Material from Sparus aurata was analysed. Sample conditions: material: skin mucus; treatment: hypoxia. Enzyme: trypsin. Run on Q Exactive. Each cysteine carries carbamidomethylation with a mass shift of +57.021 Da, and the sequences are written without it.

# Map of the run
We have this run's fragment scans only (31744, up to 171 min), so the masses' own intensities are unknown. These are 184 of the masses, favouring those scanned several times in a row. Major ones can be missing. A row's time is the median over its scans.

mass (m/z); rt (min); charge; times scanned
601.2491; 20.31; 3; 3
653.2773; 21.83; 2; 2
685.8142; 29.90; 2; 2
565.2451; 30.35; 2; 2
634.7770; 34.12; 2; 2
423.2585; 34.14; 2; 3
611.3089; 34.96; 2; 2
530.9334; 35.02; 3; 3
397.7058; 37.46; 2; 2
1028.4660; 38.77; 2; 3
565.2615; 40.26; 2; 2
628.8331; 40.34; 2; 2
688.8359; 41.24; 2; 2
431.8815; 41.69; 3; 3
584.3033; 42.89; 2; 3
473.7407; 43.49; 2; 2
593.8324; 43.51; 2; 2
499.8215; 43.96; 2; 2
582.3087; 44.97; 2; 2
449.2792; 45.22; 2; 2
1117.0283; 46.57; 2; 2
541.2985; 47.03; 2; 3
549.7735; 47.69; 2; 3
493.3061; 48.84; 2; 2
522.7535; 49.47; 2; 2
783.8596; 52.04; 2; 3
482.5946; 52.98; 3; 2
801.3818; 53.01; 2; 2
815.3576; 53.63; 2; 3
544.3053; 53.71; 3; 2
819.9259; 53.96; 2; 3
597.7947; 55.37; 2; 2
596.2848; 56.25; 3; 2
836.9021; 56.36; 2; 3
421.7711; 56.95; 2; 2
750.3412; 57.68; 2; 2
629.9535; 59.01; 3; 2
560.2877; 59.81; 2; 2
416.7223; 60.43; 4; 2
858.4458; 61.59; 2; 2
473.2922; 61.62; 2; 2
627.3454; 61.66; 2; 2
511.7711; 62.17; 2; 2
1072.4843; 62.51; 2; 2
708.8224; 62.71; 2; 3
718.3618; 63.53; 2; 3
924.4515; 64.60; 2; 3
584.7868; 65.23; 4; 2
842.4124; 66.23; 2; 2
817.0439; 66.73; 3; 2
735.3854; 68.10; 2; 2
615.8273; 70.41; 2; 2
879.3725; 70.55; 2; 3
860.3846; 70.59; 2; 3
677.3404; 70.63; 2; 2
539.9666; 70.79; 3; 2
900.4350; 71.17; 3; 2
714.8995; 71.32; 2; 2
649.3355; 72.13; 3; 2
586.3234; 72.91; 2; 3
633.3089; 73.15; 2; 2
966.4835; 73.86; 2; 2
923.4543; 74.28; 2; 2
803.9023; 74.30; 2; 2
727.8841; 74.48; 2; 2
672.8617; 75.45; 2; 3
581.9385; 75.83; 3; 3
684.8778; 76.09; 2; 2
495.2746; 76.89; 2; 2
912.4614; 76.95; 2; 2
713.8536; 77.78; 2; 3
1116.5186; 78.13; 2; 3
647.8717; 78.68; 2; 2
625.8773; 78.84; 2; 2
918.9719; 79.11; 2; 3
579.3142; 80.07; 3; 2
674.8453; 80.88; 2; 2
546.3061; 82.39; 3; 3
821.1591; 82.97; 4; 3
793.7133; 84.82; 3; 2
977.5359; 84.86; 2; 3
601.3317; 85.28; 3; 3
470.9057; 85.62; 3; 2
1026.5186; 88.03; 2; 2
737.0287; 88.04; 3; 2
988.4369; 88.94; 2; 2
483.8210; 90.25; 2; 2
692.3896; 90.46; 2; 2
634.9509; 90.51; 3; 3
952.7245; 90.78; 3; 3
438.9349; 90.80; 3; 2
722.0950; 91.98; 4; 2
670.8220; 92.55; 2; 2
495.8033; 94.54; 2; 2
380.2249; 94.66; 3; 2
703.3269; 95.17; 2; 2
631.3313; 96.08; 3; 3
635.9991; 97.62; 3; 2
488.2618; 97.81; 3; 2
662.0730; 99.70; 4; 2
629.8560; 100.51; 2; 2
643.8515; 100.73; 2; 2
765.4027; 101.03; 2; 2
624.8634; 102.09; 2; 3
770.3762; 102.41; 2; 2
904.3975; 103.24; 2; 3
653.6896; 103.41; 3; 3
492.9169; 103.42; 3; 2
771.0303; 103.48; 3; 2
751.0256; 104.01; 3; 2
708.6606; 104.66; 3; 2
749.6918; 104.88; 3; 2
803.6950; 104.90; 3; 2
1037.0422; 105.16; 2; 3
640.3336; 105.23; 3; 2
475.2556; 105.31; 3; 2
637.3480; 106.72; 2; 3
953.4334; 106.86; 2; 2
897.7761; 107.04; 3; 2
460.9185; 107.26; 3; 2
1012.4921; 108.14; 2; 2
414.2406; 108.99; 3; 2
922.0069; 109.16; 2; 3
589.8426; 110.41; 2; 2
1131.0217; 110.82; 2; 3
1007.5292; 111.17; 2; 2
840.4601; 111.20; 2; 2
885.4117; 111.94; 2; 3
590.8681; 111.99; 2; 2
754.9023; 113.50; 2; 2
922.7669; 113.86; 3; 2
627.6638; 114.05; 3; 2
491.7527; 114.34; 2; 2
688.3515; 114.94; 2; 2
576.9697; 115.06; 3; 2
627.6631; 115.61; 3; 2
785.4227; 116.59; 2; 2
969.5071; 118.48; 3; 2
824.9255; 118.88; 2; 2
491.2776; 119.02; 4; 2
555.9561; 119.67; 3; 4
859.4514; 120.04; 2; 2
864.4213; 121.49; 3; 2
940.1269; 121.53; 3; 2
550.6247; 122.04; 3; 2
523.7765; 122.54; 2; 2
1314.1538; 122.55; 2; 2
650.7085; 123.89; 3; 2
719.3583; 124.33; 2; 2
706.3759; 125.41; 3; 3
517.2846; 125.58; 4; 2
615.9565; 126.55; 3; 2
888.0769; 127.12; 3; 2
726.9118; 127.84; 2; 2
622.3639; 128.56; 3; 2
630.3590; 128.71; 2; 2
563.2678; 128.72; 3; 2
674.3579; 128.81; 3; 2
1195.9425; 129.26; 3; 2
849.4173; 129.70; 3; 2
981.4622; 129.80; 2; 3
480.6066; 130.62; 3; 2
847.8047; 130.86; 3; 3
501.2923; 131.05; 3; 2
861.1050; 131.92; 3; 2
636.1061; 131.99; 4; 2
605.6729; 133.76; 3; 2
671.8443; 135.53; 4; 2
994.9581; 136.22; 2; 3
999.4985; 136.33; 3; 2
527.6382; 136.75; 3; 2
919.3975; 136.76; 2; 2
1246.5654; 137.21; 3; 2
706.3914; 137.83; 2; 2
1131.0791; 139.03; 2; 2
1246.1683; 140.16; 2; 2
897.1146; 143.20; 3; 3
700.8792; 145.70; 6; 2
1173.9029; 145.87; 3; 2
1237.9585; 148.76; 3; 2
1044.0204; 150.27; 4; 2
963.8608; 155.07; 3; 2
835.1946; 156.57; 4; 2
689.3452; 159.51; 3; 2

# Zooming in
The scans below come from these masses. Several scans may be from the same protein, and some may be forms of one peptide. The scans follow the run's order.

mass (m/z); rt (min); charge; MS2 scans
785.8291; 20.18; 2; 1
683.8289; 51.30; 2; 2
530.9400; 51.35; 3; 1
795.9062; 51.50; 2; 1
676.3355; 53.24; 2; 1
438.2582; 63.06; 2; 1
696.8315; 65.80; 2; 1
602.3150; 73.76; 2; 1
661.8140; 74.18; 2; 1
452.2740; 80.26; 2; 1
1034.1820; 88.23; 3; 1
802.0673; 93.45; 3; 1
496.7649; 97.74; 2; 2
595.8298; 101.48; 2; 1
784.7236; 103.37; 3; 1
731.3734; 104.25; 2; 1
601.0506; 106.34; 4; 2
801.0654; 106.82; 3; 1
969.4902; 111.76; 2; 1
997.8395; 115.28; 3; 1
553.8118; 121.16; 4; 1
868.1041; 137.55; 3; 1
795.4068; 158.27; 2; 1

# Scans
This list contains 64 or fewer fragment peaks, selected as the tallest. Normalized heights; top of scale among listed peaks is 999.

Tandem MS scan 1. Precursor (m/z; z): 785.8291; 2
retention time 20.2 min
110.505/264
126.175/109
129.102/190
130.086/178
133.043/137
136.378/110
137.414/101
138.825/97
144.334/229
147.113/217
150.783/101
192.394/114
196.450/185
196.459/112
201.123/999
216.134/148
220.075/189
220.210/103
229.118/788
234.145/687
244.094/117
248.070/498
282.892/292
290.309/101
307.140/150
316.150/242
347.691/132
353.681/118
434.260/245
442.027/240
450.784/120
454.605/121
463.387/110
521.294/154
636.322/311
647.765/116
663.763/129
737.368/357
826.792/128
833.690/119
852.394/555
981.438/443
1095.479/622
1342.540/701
Suggested sequence: VESCNEDTDSSISK
Conf.: confident, 99%
Protein: Vasodilator stimulated phosphoprotein a (VASP, A0A671TTK8)
Labelled peaks:
129.102: y1-H2O
130.086: y1-NH3
133.043: Imm-C(cam)
147.113: y1
201.123: a2
216.134: y2-H2O
220.075: int SC-CO
229.118: b2
234.145: y2
244.094: int NE
248.070: int SC
316.150: b3
434.260: y4
521.294: y5
636.322: y6
737.368: y7
852.394: y8
981.438: y9
1095.479: y10
1342.540: y12

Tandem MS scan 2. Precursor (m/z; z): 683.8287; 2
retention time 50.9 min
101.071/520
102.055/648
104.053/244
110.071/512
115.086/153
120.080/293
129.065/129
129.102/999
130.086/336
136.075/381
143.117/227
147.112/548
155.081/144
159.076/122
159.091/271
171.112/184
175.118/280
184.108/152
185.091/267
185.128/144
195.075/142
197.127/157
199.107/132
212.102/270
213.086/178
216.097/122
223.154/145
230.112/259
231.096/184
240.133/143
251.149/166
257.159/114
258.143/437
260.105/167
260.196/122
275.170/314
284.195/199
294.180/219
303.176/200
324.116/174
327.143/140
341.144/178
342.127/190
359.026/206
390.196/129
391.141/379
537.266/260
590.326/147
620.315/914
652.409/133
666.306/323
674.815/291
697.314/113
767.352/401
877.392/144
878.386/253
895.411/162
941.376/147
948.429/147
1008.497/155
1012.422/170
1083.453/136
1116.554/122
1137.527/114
Suggested sequence: QTELQTEFDQK
Conf.: confident, 99%
Protein: Ribosome binding protein 1b (LOC115581698, A0A671V3Q8)
Labelled peaks:
101.071: a1
102.055: Imm-E
120.080: Imm-F
129.102: y1-H2O
130.086: y1-NH3
147.112: y1
212.102: b2-H2O
213.086: b2-NH3
230.112: b2
257.159: y2-H2O
258.143: y2-NH3
275.170: y2
341.144: b3-H2O
342.127: b3-NH3
390.196: y3
537.266: y4
666.306: y5
674.815: prec-H2O 2+
767.352: y6
877.392: y7-H2O
878.386: y7-NH3
895.411: y7
1008.497: y8
1137.527: y9

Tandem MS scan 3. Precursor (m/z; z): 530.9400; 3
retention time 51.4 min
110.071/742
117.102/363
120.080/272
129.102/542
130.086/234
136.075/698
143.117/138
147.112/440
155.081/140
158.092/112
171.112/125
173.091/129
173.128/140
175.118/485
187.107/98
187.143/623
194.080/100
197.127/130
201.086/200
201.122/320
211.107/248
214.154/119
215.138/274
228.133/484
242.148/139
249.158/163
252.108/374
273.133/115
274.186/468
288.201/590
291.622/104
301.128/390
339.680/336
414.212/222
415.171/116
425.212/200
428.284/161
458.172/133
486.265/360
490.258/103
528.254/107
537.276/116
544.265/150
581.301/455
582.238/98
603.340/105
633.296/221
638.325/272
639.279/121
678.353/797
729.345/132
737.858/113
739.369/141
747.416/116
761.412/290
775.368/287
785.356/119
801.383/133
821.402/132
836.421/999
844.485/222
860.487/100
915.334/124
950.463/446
Suggested sequence: VQIYHNPTTNTFR
Conf.: confident, 99%
Protein: Vasodilator stimulated phosphoprotein a (VASP, A0A671TTK8)
Labelled peaks:
110.071: Imm-H
120.080: Imm-F
136.075: Imm-Y
158.092: y1-NH3
175.118: y1
211.107: b2-NH3
228.133: b2
414.212: int IYH
415.171: int YHN
486.265: b4-H2O
528.254: int IYHN
537.276: y4
544.265: y9 2+
638.325: y5
737.858: y12-NH3 2+
739.369: y6
836.421: y7
950.463: y8
Probable co-eluting peptide: YHGHSMSDPGVSYR, 3+, precursor 531.57. Ions: b2 301.128, y3 425.212, y5 581.301, b5 582.238, y6 678.353, b8 915.334

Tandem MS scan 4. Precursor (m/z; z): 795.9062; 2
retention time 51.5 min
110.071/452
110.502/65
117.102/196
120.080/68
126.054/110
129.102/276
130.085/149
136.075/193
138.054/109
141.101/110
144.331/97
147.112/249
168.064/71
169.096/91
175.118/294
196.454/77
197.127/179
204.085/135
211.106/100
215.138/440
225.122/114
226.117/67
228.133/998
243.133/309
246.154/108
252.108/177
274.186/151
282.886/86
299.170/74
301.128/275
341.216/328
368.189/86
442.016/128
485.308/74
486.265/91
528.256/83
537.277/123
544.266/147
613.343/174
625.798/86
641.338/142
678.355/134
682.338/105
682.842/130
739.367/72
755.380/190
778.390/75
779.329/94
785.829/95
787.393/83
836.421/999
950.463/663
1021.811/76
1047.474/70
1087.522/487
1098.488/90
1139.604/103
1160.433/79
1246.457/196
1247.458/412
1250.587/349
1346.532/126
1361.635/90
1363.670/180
Same neutral mass as scan 3, at another charge and at about the same time. Recurring here: that scan's b2, y1, y4, y6, y7, y8 and y9 2+.
Suggested sequence: VQIYHNPTTNTFR
Conf.: confident, 99%
Protein: Vasodilator stimulated phosphoprotein a (VASP, A0A671TTK8)
Labelled peaks:
110.071: Imm-H
120.080: Imm-F
136.075: Imm-Y
175.118: y1
211.106: b2-NH3
228.133: b2
252.108: int HN
301.128: int YH
341.216: b3
486.265: b4-H2O
528.256: int IYHN
537.277: y4
544.266: y9 2+
613.343: a5
625.798: y10 2+
641.338: b5
682.338: y11 2+
682.842: y11 2+ 13C
739.367: y6
755.380: b6
787.393: prec-NH3 2+
836.421: y7
950.463: y8
1087.522: y9
1250.587: y10
1363.670: y11

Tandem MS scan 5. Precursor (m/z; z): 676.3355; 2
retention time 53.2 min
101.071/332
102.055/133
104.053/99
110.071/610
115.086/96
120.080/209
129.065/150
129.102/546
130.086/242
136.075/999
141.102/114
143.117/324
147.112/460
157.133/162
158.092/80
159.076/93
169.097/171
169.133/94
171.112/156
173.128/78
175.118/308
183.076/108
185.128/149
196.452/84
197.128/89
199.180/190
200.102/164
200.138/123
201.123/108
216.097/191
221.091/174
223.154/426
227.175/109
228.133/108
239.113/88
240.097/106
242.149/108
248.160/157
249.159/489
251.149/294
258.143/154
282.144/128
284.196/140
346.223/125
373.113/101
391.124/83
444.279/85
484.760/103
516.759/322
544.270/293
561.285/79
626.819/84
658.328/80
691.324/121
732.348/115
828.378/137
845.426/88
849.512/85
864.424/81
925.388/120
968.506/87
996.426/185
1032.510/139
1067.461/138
Suggested sequence: YGVPAM(ox)VQSQQK
Conf.: leaning, 75%
Not ruled out: GILAADESTGSMAK as its M+1 isotope (doubtful, 10%); another sequence or form (doubtful, 15%)
Protein: Aspartate--tRNA ligase, cytoplasmic (DARS1, A0A671XKG4), if the peptide is right
Labelled peaks (first sequence):
101.071: Imm-Q
104.053: Imm-M
129.102: y1-H2O
130.086: y1-NH3
136.075: Imm-Y
147.112: y1
221.091: b2
258.143: y2-NH3
484.760: y9-CH4SO 2+
516.759: y9 2+
864.424: y7
968.506: y9-CH4SO
1032.510: y9

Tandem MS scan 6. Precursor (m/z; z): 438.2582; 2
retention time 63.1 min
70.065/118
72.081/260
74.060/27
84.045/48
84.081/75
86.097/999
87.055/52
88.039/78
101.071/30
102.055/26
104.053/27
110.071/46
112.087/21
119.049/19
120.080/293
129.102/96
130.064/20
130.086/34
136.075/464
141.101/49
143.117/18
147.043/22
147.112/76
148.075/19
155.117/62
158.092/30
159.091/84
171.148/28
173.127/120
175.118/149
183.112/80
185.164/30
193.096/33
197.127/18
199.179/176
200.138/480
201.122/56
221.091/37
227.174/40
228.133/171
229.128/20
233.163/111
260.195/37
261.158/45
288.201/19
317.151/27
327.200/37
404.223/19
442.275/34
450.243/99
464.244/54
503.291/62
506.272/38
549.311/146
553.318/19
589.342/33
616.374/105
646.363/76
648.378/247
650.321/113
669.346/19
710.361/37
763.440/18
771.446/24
Suggested sequence: NIVVGFAR
Conf.: confident, 98%
Protein: Propionyl-CoA carboxylase beta chain, mitochondrial (PCCB, A0A671WPX5)
Labelled peaks:
72.081: Imm-V
86.097: Imm-L/I
87.055: a1
112.087: Imm-R-NH3
120.080: Imm-F
158.092: y1-NH3
175.118: y1
200.138: a2
228.133: b2
229.128: y2-NH3
327.200: b3
450.243: y4
549.311: y5
648.378: y6

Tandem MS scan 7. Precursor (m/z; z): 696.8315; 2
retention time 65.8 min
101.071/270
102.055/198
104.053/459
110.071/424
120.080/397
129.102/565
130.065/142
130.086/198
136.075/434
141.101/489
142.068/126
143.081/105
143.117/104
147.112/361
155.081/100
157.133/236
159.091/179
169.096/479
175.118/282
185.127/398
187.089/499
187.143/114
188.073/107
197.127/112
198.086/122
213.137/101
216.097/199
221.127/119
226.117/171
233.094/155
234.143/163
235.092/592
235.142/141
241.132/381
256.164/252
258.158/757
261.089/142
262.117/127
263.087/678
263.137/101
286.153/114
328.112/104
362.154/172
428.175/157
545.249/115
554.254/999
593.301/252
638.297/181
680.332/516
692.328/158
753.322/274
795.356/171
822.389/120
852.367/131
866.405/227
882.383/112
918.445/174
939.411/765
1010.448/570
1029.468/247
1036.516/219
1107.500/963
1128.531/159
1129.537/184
Suggested sequence: WVPAGSDSPSFSR
Conf.: confident, 99%
Protein: Vasodilator stimulated phosphoprotein a (VASP, A0A671TTK8)
Labelled peaks:
120.080: Imm-F
159.091: Imm-W
175.118: y1
198.086: int AGS-H2O
216.097: int AGS
226.117: int PAG
258.158: a2
286.153: b2
428.175: int PAGSD
545.249: y11-H2O 2+
554.254: y11 2+
593.301: y5
680.332: y6
795.356: y7
882.383: y8
939.411: y9
1010.448: y10
1107.500: y11

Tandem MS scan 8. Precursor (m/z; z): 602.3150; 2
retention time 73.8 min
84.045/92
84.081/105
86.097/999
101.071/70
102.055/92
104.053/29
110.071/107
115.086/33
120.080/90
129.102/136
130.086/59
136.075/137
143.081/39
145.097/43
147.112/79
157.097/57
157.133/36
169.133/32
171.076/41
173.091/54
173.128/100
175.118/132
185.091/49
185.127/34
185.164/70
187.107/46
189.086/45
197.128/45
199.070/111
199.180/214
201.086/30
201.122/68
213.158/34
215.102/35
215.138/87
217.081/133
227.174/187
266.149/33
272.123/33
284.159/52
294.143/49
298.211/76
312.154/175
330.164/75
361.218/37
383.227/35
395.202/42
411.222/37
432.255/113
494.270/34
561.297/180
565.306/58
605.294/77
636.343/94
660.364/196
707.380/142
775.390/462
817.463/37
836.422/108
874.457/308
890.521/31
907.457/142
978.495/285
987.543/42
Suggested sequence: ESIVDVEASVR
Conf.: confident, 99%
Protein: Aspartate--tRNA ligase, cytoplasmic (DARS1, A0A671XKG4)
Labelled peaks:
84.045: Imm-E-H2O
86.097: Imm-L/I
102.055: a1
173.091: int EA-CO
173.128: int SI-CO
175.118: y1
185.164: int IV-CO
187.107: int SV
189.086: a2
199.070: b2-H2O
201.086: int EA
201.122: int SI
213.158: int IV
215.102: int VD
217.081: b2
312.154: b3-H2O
330.164: b3
361.218: y3
411.222: b4-H2O
432.255: y4
494.270: y9 2+
561.297: y5
660.364: y6
775.390: y7
874.457: y8
987.543: y9
Probable co-eluting peptide: LLAAEAAAVGYR, 2+, precursor 602.84. Ions: b2 227.174, b3 298.211, y3 395.202, y5 565.306, y6 636.343, y7 707.380, y8 836.422, y9 907.457, y10 978.495

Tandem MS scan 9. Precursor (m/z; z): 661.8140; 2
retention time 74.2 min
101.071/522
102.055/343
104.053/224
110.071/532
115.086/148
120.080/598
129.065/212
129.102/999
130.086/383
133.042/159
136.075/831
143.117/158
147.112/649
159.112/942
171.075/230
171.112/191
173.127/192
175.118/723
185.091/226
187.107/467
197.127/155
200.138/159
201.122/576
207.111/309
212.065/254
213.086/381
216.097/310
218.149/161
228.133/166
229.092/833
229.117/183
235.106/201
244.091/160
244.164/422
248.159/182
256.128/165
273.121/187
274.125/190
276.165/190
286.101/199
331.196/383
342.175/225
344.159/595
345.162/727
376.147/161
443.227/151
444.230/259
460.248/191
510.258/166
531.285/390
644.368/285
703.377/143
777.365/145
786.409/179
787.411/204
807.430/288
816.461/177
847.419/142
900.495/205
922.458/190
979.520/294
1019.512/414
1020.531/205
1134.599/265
Suggested sequence: TSDPDYLAAVDR
Conf.: confident, 99%
Protein: Beta-galactosidase (GLB1, A0A671UKD2)
Labelled peaks:
136.075: Imm-Y
171.075: b2-H2O
175.118: y1
273.121: y2-NH3
286.101: b3-H2O
376.147: int PDY
460.248: y4
510.258: y9 2+
531.285: y5
644.368: y6
807.430: y7
922.458: y8
1019.512: y9

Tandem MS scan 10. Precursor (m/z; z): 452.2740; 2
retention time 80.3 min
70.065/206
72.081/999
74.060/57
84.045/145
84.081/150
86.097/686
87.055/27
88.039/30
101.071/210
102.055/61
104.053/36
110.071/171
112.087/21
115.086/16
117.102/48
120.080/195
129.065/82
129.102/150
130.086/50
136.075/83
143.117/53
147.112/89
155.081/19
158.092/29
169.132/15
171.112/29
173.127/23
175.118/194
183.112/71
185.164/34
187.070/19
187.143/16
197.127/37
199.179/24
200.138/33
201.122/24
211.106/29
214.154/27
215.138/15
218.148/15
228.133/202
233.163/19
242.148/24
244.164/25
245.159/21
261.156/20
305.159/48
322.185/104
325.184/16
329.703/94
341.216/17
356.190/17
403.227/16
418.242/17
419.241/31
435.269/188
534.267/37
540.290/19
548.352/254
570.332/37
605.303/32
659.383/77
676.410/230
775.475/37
Suggested sequence: GAVQIIFR
Conf.: confident, 99%
Protein: Propionyl-CoA carboxylase beta chain, mitochondrial (PCCB, A0A671WPX5)
Labelled peaks:
72.081: Imm-V
84.045: Imm-Q-NH3
86.097: Imm-L/I
101.071: a2
112.087: Imm-R-NH3
120.080: Imm-F
129.065: b2
143.117: int AV-CO
158.092: y1-NH3
171.112: int AV
175.118: y1
200.138: a3
214.154: int QI-CO
228.133: b3
233.163: int IF-CO
242.148: int QI
261.156: int IF
305.159: y2-NH3
322.185: y2
341.216: int VQI
356.190: b4
418.242: y3-NH3
435.269: y3
548.352: y4
659.383: y5-NH3
676.410: y5
775.475: y6

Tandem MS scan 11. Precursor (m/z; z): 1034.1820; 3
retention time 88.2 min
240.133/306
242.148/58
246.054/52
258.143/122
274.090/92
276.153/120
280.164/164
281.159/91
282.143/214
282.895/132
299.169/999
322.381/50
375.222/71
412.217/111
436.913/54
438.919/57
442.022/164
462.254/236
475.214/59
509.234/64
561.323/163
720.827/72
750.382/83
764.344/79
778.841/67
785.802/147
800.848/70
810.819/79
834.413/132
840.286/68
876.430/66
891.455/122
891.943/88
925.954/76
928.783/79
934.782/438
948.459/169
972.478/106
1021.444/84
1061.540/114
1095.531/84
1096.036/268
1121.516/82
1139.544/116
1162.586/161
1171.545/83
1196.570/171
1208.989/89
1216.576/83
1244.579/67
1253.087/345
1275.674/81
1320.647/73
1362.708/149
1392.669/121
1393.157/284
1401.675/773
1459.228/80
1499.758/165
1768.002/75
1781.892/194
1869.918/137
Suggested sequence: NAIPTVNNSGTYSPNAHSLTLNSGEVSVEK
Conf.: confident, 99%
Protein: protein kinase C (PKN1, A0A671XIQ8)
Labelled peaks:
258.143: y2-H2O
276.153: y2
281.159: b3-H2O
282.143: b3-NH3
299.169: b3
375.222: y3
412.217: int PTVN
462.254: y4
561.323: y5
750.382: y14 2+
834.413: y8
891.455: y17 2+
925.954: y18-H2O 2+
934.782: y27 3+
948.459: y9
972.478: y28 3+
1061.540: y10
1095.531: y21 2+
1162.586: y11
1244.579: y24-NH3 2+
1253.087: y24 2+
1275.674: y12
1362.708: y13
1392.669: y27-H2O 2+
1393.157: y27-NH3 2+
1401.675: y27 2+
1499.758: y14
1781.892: y17

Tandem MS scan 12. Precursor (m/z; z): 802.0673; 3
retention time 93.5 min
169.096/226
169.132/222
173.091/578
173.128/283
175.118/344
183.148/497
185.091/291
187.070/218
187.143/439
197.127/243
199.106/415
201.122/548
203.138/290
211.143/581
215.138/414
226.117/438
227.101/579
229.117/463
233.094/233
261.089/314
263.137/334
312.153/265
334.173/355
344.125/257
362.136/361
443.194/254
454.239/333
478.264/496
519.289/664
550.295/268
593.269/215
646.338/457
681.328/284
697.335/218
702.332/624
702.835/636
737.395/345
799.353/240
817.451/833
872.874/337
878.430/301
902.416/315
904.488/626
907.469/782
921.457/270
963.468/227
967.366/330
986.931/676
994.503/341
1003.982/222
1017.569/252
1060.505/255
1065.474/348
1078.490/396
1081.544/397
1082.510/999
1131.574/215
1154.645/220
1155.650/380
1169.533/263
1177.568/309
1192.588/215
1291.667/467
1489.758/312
Suggested sequence: TALPVDCSAPTPLSSPLNGVHDR
Conf.: fairly confident, 90%
Protein: Beta-galactosidase (GLB1, A0A671UKD2)
Labelled peaks:
173.091: b2
175.118: y1
454.239: y8 2+
646.338: y12 2+
697.335: y6
907.469: y8
994.503: y9
1291.667: y12
1489.758: y14

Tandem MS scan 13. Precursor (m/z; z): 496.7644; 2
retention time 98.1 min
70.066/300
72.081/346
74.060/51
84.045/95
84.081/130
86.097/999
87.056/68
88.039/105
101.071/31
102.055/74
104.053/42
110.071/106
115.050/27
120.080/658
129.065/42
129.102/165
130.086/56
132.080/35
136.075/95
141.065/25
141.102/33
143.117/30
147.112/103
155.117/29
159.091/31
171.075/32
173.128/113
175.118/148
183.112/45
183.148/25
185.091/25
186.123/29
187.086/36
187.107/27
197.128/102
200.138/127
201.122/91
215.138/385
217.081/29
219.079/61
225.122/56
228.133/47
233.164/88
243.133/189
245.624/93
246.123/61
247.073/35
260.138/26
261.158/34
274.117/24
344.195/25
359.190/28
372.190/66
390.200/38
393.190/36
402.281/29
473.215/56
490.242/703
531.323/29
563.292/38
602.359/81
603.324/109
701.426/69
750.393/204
Suggested sequence: ELFLPSMR
Conf.: confident, 99%
Protein: Guanine nucleotide exchange factor MSS4 (RABIF, A0A671YF29)
Labelled peaks:
70.066: Imm-P
84.045: Imm-E-H2O
86.097: Imm-L/I
102.055: a1
104.053: Imm-M
120.080: Imm-F
175.118: y1
185.091: int PS
215.138: a2
219.079: int SM
225.122: b2-H2O
233.164: int LF-CO
243.133: b2
245.624: y4 2+
261.158: int LF
372.190: b3-H2O
390.200: b3
393.190: y3
473.215: y4-NH3
490.242: y4
603.324: y5
750.393: y6

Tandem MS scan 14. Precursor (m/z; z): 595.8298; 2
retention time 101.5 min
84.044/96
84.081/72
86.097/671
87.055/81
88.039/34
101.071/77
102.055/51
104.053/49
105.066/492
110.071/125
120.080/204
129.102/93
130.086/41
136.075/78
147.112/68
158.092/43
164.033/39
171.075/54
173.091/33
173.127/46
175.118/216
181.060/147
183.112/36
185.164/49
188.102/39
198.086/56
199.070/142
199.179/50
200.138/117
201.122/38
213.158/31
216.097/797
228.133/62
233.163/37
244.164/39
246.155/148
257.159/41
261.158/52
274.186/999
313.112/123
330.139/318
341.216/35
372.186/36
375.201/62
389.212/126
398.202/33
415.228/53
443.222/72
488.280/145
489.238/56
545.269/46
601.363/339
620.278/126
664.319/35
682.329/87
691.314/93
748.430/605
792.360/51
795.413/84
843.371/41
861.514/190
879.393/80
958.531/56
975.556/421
Suggested sequence: SQNLFLVDVR
Conf.: confident, 99%
Protein: Thiosulfate sulfurtransferase like domain containing 1 (tstd1, A0A671WG43)
Labelled peaks:
84.044: Imm-Q-NH3
86.097: Imm-L/I
87.055: Imm-N
88.039: Imm-D
101.071: Imm-Q
120.080: Imm-F
158.092: y1-NH3
175.118: y1
185.164: int LV-CO
188.102: a2
198.086: b2-H2O
199.070: b2-NH3
200.138: int NL-CO
213.158: int LV
216.097: b2
228.133: int NL
233.163: int LF-CO
257.159: y2-NH3
261.158: int LF
274.186: y2
313.112: b3-NH3
330.139: b3
372.186: y3-NH3
375.201: int NLF
389.212: y3
415.228: a4
443.222: b4
488.280: y4
601.363: y5
748.430: y6
861.514: y7
958.531: y8-NH3
975.556: y8
Probable co-eluting peptide: LMHQTALLSTAMQDAR, 3+, precursor 596.30. Ions: y2 246.155, y4 489.238, y5 620.278, b6 682.329, y6 691.314, y7 792.360, b7 795.413, y8 879.393

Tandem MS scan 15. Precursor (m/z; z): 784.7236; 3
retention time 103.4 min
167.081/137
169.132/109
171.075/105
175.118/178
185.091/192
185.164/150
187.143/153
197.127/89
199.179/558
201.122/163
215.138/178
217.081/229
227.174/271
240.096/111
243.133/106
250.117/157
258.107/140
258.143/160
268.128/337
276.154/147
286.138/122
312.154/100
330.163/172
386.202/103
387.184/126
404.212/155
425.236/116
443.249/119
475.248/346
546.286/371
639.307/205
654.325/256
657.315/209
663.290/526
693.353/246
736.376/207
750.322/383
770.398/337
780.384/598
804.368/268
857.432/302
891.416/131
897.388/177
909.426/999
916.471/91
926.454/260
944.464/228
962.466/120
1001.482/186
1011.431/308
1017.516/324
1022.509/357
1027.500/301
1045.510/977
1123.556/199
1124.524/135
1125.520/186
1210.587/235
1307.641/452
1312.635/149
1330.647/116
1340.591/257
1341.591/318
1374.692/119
Suggested sequence: EERELLSSTPSTIESFAAQEK
Conf.: confident, 99%
Protein: LUC7-like 3 pre-mRNA splicing factor (luc7l3, A0A671UZ46)
Labelled peaks:
167.081: int PS-H2O
185.091: int PS
187.143: int TI-CO
197.127: int TI-H2O
199.179: int LL-CO
201.122: int LS
215.138: int TI
217.081: int ES
227.174: int LL
240.096: int QE-H2O
243.133: int EL
258.107: int QE
258.143: y2-H2O
268.128: int STP-H2O
276.154: y2
286.138: int STP
312.154: int IES-H2O
330.163: int IES
386.202: y3-H2O
387.184: y3-NH3
404.212: y3
443.249: int ELLS
475.248: y4
546.286: y5
639.307: b5-H2O
654.325: y12 2+
657.315: b5
693.353: y6
770.398: b6
780.384: y7
857.432: b7
891.416: y8-H2O
909.426: y8
916.471: a8
926.454: b8-H2O
944.464: b8
1017.516: a9
1022.509: y9
1027.500: b9-H2O
1045.510: b9
1123.556: y10
1210.587: y11
1307.641: y12
1312.635: b12-H2O
1330.647: b12

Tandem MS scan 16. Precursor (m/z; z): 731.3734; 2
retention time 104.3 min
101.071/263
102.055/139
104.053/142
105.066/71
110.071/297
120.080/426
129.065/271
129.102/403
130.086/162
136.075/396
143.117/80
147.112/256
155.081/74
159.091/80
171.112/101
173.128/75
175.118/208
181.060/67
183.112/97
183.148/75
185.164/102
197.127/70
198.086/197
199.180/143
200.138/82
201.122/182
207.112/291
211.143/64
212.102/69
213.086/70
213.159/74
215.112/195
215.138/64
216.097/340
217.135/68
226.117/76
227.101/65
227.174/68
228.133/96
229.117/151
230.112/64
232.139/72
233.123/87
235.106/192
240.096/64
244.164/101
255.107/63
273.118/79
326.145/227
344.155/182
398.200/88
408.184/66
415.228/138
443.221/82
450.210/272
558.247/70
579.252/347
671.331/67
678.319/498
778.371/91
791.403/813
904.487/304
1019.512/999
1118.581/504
Suggested sequence: AGSQVDILVESMGR
Conf.: confident, 99%
Protein: Beta-galactosidase (GLB1, A0A671UKD2)
Labelled peaks:
101.071: a2
102.055: Imm-E
104.053: Imm-M
129.065: b2
175.118: y1
185.164: int LV-CO
198.086: b3-H2O
199.180: int IL-CO
200.138: int QV-CO
201.122: int DI-CO
213.159: int LV
215.112: y2-NH3
216.097: b3
227.174: int IL
228.133: int QV
229.117: int DI
232.139: y2
255.107: int GSQ-H2O
273.118: int GSQ
326.145: b4-H2O
344.155: b4
415.228: a5
443.221: b5
450.210: y4
558.247: b6
579.252: y5
671.331: b7
678.319: y6
791.403: y7
904.487: y8
1019.512: y9
1118.581: y10

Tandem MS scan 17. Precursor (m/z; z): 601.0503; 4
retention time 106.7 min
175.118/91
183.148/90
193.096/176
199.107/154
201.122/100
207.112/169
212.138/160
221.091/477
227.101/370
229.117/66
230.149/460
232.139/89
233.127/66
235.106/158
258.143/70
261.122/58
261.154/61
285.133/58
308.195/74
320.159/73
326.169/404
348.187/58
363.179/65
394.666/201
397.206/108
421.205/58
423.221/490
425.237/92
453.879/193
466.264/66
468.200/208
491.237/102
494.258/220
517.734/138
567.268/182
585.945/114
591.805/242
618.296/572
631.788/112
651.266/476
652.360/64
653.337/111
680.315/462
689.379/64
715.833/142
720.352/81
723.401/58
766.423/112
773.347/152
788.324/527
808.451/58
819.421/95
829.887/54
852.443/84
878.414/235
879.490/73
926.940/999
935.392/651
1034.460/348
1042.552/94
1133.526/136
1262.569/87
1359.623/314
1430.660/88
Suggested sequence: YGVTKPPLDAPEVVFHCQMGR
Conf.: confident, 99%
Protein: Thiosulfate sulfurtransferase like domain containing 1 (tstd1, A0A671WG43)
Labelled peaks:
175.118: y1
193.096: a2
199.107: int PE-CO
201.122: int VT
212.138: int TK-H2O
221.091: b2
227.101: int PE
229.117: int LD
230.149: int TK
232.139: y2
258.143: int GVT
285.133: int FH
308.195: int PPL
320.159: b3
326.169: int PLD
363.179: y3
394.666: y6 2+
397.206: int PLDA
421.205: b4
423.221: int PPLD
425.237: int PEVV
453.879: y11 3+
468.200: y7 2+
491.237: y4
494.258: int PPLDA
517.734: y8 2+
567.268: y9 2+
585.945: y15 3+
618.296: y16 3+
631.788: y10 2+
651.266: y5
680.315: y11 2+
715.833: y12 2+
773.347: y13 2+
788.324: y6
829.887: y14 2+
878.414: y15 2+
926.940: y16 2+
935.392: y7
1034.460: y8
1042.552: b10
1133.526: y9
1262.569: y10
1359.623: y11
1430.660: y12

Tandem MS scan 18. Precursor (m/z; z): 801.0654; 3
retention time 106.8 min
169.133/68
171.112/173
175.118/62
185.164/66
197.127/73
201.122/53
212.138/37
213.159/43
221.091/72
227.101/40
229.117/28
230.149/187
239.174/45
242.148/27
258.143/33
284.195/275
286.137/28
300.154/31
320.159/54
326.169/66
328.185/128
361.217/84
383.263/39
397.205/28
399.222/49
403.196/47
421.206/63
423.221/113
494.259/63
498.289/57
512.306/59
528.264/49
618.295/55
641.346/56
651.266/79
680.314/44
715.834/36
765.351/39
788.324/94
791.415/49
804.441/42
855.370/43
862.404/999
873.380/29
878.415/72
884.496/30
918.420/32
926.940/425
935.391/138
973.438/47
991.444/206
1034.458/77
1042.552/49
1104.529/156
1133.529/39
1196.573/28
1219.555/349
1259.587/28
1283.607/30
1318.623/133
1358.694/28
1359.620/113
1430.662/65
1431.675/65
The same neutral mass as scan 17, in a different charge state and at about the same time. Recurring here: scan 17's y8, y9, y11, y11 2+, y12, y12 2+, y15 2+ and y16 2+.
Suggested sequence: YGVTKPPLDAPEVVFHCQMGR
Conf.: confident, 99%
Protein: Thiosulfate sulfurtransferase like domain containing 1 (tstd1, A0A671WG43)
Labelled peaks:
175.118: y1
221.091: b2
258.143: int GVT
300.154: int LDA
320.159: b3
326.169: int PLD
328.185: int EVV
397.205: int PLDA
403.196: b4-H2O
421.206: b4
423.221: int PPLD
494.259: int PPLDA
651.266: y5
680.314: y11 2+
715.834: y12 2+
788.324: y6
878.415: y15 2+
918.420: y16-NH3 2+
926.940: y16 2+
935.391: y7
1034.458: y8
1042.552: b10
1133.529: y9
1359.620: y11
1430.662: y12
1431.675: y12 13C

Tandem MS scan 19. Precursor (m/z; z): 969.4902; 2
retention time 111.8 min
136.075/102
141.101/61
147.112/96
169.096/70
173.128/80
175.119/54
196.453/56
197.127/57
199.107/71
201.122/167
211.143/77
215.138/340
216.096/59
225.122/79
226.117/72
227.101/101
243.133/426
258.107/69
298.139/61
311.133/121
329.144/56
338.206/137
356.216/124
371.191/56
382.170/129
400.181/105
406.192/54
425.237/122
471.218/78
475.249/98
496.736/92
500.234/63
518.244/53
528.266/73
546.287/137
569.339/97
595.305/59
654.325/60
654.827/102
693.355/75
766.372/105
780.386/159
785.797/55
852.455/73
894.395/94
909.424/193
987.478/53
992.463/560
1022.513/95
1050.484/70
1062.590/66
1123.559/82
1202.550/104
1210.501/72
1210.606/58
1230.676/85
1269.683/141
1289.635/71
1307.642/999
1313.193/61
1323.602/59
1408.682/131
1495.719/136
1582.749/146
Against scan 15, this peptide measures about 414.18 Da lighter. The peaks in common include that scan's y5, y6, y7, y8, y9, y10, y12 and y12 2+. Shifted by that mass: scan 15's b5 to 243.133 (b2 here), b6 to 356.216 (b3 here).
Suggested sequence: ELLSSTPSTIESFAAQEK
Conf.: confident, 99%
Protein: LUC7-like 3 pre-mRNA splicing factor (luc7l3, A0A671UZ46)
Labelled peaks:
147.112: y1
173.128: int LS-CO
199.107: int TP
201.122: int LS
215.138: a2
225.122: b2-H2O
243.133: b2
258.107: int QE
311.133: int AQE-H2O
329.144: int AQE
338.206: b3-H2O
356.216: b3
400.181: int AAQE
425.237: b4-H2O
475.249: y4
528.266: int PSTIE
546.287: y5
654.325: y12 2+
693.355: y6
780.386: y7
909.424: y8
1022.513: y9
1123.559: y10
1289.635: y12-H2O
1307.642: y12
1408.682: y13
1495.719: y14
1582.749: y15

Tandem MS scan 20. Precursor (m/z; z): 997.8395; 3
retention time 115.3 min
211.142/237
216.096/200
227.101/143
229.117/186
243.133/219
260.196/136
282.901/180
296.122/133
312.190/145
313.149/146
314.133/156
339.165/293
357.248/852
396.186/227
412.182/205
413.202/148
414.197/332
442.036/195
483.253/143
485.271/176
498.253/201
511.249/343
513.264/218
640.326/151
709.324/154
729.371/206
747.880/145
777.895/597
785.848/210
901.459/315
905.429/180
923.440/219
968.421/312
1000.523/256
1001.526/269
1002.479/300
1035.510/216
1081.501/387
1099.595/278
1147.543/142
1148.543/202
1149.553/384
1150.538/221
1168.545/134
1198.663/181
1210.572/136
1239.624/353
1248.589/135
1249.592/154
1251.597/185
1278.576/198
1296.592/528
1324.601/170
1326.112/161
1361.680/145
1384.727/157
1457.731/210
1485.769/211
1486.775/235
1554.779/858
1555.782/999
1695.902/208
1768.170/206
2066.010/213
Suggested sequence: GHLDATNCVISQPLTGEVVVENSDVPIK
Conf.: fairly confident, 90%
Protein: Vacuolar protein sorting-associated protein 26C (VPS26C, A0A671ULK4)
Labelled peaks:
260.196: y2
312.190: int PLT
313.149: int SQP
357.248: y3
498.253: int PLTGE
709.324: b7
901.459: y8
968.421: b9
1000.523: y9
1001.526: y9 13C
1081.501: b10
1099.595: y10
1150.538: b11-H2O
1168.545: b11
1198.663: y11
1278.576: b12-H2O
1296.592: b12
1384.727: y13
1485.769: y14
1486.775: y14 13C
1695.902: y16

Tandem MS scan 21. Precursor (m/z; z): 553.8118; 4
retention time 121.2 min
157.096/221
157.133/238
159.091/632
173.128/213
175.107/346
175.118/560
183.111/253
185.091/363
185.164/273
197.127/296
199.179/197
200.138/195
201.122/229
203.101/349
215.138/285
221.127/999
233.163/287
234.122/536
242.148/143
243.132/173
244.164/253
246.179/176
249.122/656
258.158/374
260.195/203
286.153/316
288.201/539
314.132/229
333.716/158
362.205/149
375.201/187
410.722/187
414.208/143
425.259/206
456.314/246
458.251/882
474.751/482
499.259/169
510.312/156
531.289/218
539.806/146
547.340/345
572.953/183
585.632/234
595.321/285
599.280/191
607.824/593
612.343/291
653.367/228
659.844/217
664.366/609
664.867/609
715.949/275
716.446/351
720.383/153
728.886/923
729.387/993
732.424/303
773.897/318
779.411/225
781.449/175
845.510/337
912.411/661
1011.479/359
Suggested sequence: RLDNLHAQLQELDAHIVVK
Conf.: confident, 99%
Protein: protein kinase C (PKN1, A0A671XIQ8)
Labelled peaks:
173.128: y3 2+
246.179: y2
333.716: y6 2+
375.201: b6 2+
410.722: b7 2+
474.751: b8 2+
499.259: b4
531.289: b9 2+
585.632: b15 3+
595.321: b10 2+
612.343: b5
659.844: b11 2+
773.897: b13 2+
781.449: y7
Probable co-eluting peptide: TFLVWVNEEDHLR, 3+, precursor 553.28. Ions: y1 175.118, b2 249.122, y2 288.201, b3 362.205, y3 425.259, y7 912.411, y8 1011.479

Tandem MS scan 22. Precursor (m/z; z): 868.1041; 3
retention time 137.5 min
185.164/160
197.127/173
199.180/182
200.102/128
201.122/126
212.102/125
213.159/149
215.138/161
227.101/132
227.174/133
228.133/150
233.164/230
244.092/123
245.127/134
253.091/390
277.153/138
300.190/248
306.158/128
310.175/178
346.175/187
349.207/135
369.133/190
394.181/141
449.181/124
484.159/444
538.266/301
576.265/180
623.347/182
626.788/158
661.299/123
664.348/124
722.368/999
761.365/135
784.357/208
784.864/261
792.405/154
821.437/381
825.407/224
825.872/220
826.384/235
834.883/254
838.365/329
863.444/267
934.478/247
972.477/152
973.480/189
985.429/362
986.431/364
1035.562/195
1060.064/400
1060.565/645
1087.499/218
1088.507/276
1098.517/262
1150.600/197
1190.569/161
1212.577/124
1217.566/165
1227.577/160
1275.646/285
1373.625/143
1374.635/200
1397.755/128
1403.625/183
Suggested sequence: ACHDPSDRLVTSLDTIVPFETTK
Conf.: fairly confident, 90%
Protein: Propionyl-CoA carboxylase beta chain, mitochondrial (PCCB, A0A671WPX5)
Labelled peaks:
349.207: y3
369.133: b3
484.159: b4
576.265: b10 2+
626.788: b11 2+
661.299: b12-H2O 2+
722.368: y6
784.357: b14 2+
784.864: b14 2+ 13C
821.437: y7
825.872: b15-H2O 2+
834.883: b15 2+
1035.562: y9
1060.064: y19 2+
1060.565: y19 2+ 13C
1150.600: y10
Probable co-eluting peptide: HGAQLSEDFIQGTQDFSDTSFIR, 3+, precursor 867.07. Ions: b4 394.181, y5 623.347, y7 825.407, b8 838.365, y8 972.477, b9 985.429, y9 1087.499, b10 1098.517, y12 1373.625

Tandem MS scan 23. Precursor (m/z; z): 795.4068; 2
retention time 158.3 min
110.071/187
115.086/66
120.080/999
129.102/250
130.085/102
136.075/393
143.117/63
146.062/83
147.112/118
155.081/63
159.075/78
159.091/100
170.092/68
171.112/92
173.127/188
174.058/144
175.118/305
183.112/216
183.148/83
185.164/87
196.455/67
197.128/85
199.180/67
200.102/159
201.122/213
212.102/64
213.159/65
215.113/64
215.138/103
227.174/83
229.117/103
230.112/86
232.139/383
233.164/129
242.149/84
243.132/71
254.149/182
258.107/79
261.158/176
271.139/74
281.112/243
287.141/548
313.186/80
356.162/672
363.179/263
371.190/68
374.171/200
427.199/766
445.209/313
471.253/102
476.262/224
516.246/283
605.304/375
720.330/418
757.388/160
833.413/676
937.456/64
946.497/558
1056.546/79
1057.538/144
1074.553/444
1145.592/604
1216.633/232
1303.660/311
Suggested sequence: (ac)-MLSAAQLLDELMGR
Conf.: confident, 99%
Protein: LUC7-like 3 pre-mRNA splicing factor (luc7l3, A0A671UZ46)
Labelled peaks:
146.062: a1
159.075: int SA
173.127: int LS-CO
174.058: b1
175.118: y1
183.112: int LS-H2O
199.180: int LL-CO
200.102: int AQ
201.122: int LS
212.102: int SAA-H2O
215.113: y2-NH3
215.138: int EL-CO
227.174: int LL
229.117: int LD
230.112: int SAA
232.139: y2
242.149: int QL
243.132: int EL
271.139: int AAQ
287.141: b2
313.186: int AQL
356.162: b3-H2O
363.179: y3
374.171: b3
427.199: b4-H2O
445.209: b4
476.262: y4
516.246: b5
605.304: y5
720.330: y6
757.388: b7
833.413: y7
946.497: y8
1056.546: y9-H2O
1057.538: y9-NH3
1074.553: y9
1145.592: y10
1216.633: y11
1303.660: y12

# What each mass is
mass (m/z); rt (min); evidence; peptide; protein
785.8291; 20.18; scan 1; VESCNEDTDSSISK; VASP
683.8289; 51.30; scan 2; QTELQTEFDQK; Ribosome binding protein 1b (A0A671V3Q8)
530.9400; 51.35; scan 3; VQIYHNPTTNTFR; VASP
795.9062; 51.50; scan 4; VQIYHNPTTNTFR; VASP
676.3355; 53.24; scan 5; YGVPAM(ox)VQSQQK (uncertain); DARS1, if the peptide is right
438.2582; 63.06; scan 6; NIVVGFAR; PCCB
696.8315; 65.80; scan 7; WVPAGSDSPSFSR; VASP
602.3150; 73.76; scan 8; ESIVDVEASVR; DARS1
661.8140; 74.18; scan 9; TSDPDYLAAVDR; GLB1
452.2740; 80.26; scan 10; GAVQIIFR; PCCB
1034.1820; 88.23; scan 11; NAIPTVNNSGTYSPNAHSLTLNSGEVSVEK; PKN1
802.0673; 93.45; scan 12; TALPVDCSAPTPLSSPLNGVHDR; GLB1
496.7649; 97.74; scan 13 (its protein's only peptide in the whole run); ELFLPSMR; RABIF (rests on one peptide)
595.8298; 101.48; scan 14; SQNLFLVDVR; tstd1
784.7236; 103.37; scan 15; EERELLSSTPSTIESFAAQEK; luc7l3
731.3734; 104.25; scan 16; AGSQVDILVESMGR; GLB1
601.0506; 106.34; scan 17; YGVTKPPLDAPEVVFHCQMGR; tstd1
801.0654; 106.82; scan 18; YGVTKPPLDAPEVVFHCQMGR; tstd1
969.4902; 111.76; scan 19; ELLSSTPSTIESFAAQEK; luc7l3
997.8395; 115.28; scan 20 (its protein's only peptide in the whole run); GHLDATNCVISQPLTGEVVVENSDVPIK; VPS26C (rests on one peptide)
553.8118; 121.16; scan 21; RLDNLHAQLQELDAHIVVK; PKN1
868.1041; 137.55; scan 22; ACHDPSDRLVTSLDTIVPFETTK; PCCB
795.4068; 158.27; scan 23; (ac)-MLSAAQLLDELMGR; luc7l3

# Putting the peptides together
- Scans 1, 3, 4 and 7: 3 peptides of Vasodilator stimulated phosphoprotein a (VASP, A0A671TTK8). These scans cover residues 23-48 and 280-293 of its 396 residues.
- Scans 6, 10 and 22: 3 peptides of Propionyl-CoA carboxylase beta chain, mitochondrial (PCCB, A0A671WPX5). These scans cover residues 327-349, 376-383 and 504-511 of its 576 residues.
- Scans 9, 12 and 16: 3 peptides of Beta-galactosidase (GLB1, A0A671UKD2). These scans cover residues 153-164, 422-444 and 471-484 of its 657 residues.
- Scans 11 and 21: 2 peptides of protein kinase C (PKN1, A0A671XIQ8). These scans cover residues 101-119 and 533-562 of its 964 residues.
- Scans 14, 17 and 18: 2 peptides of Thiosulfate sulfurtransferase like domain containing 1 (tstd1, A0A671WG43). These scans cover residues 21-30 and 66-86 of its 119 residues.
- Scans 15, 19 and 23: 3 peptides of LUC7-like 3 pre-mRNA splicing factor (luc7l3, A0A671UZ46). These scans cover residues 1-14 and 168-188 of its 474 residues.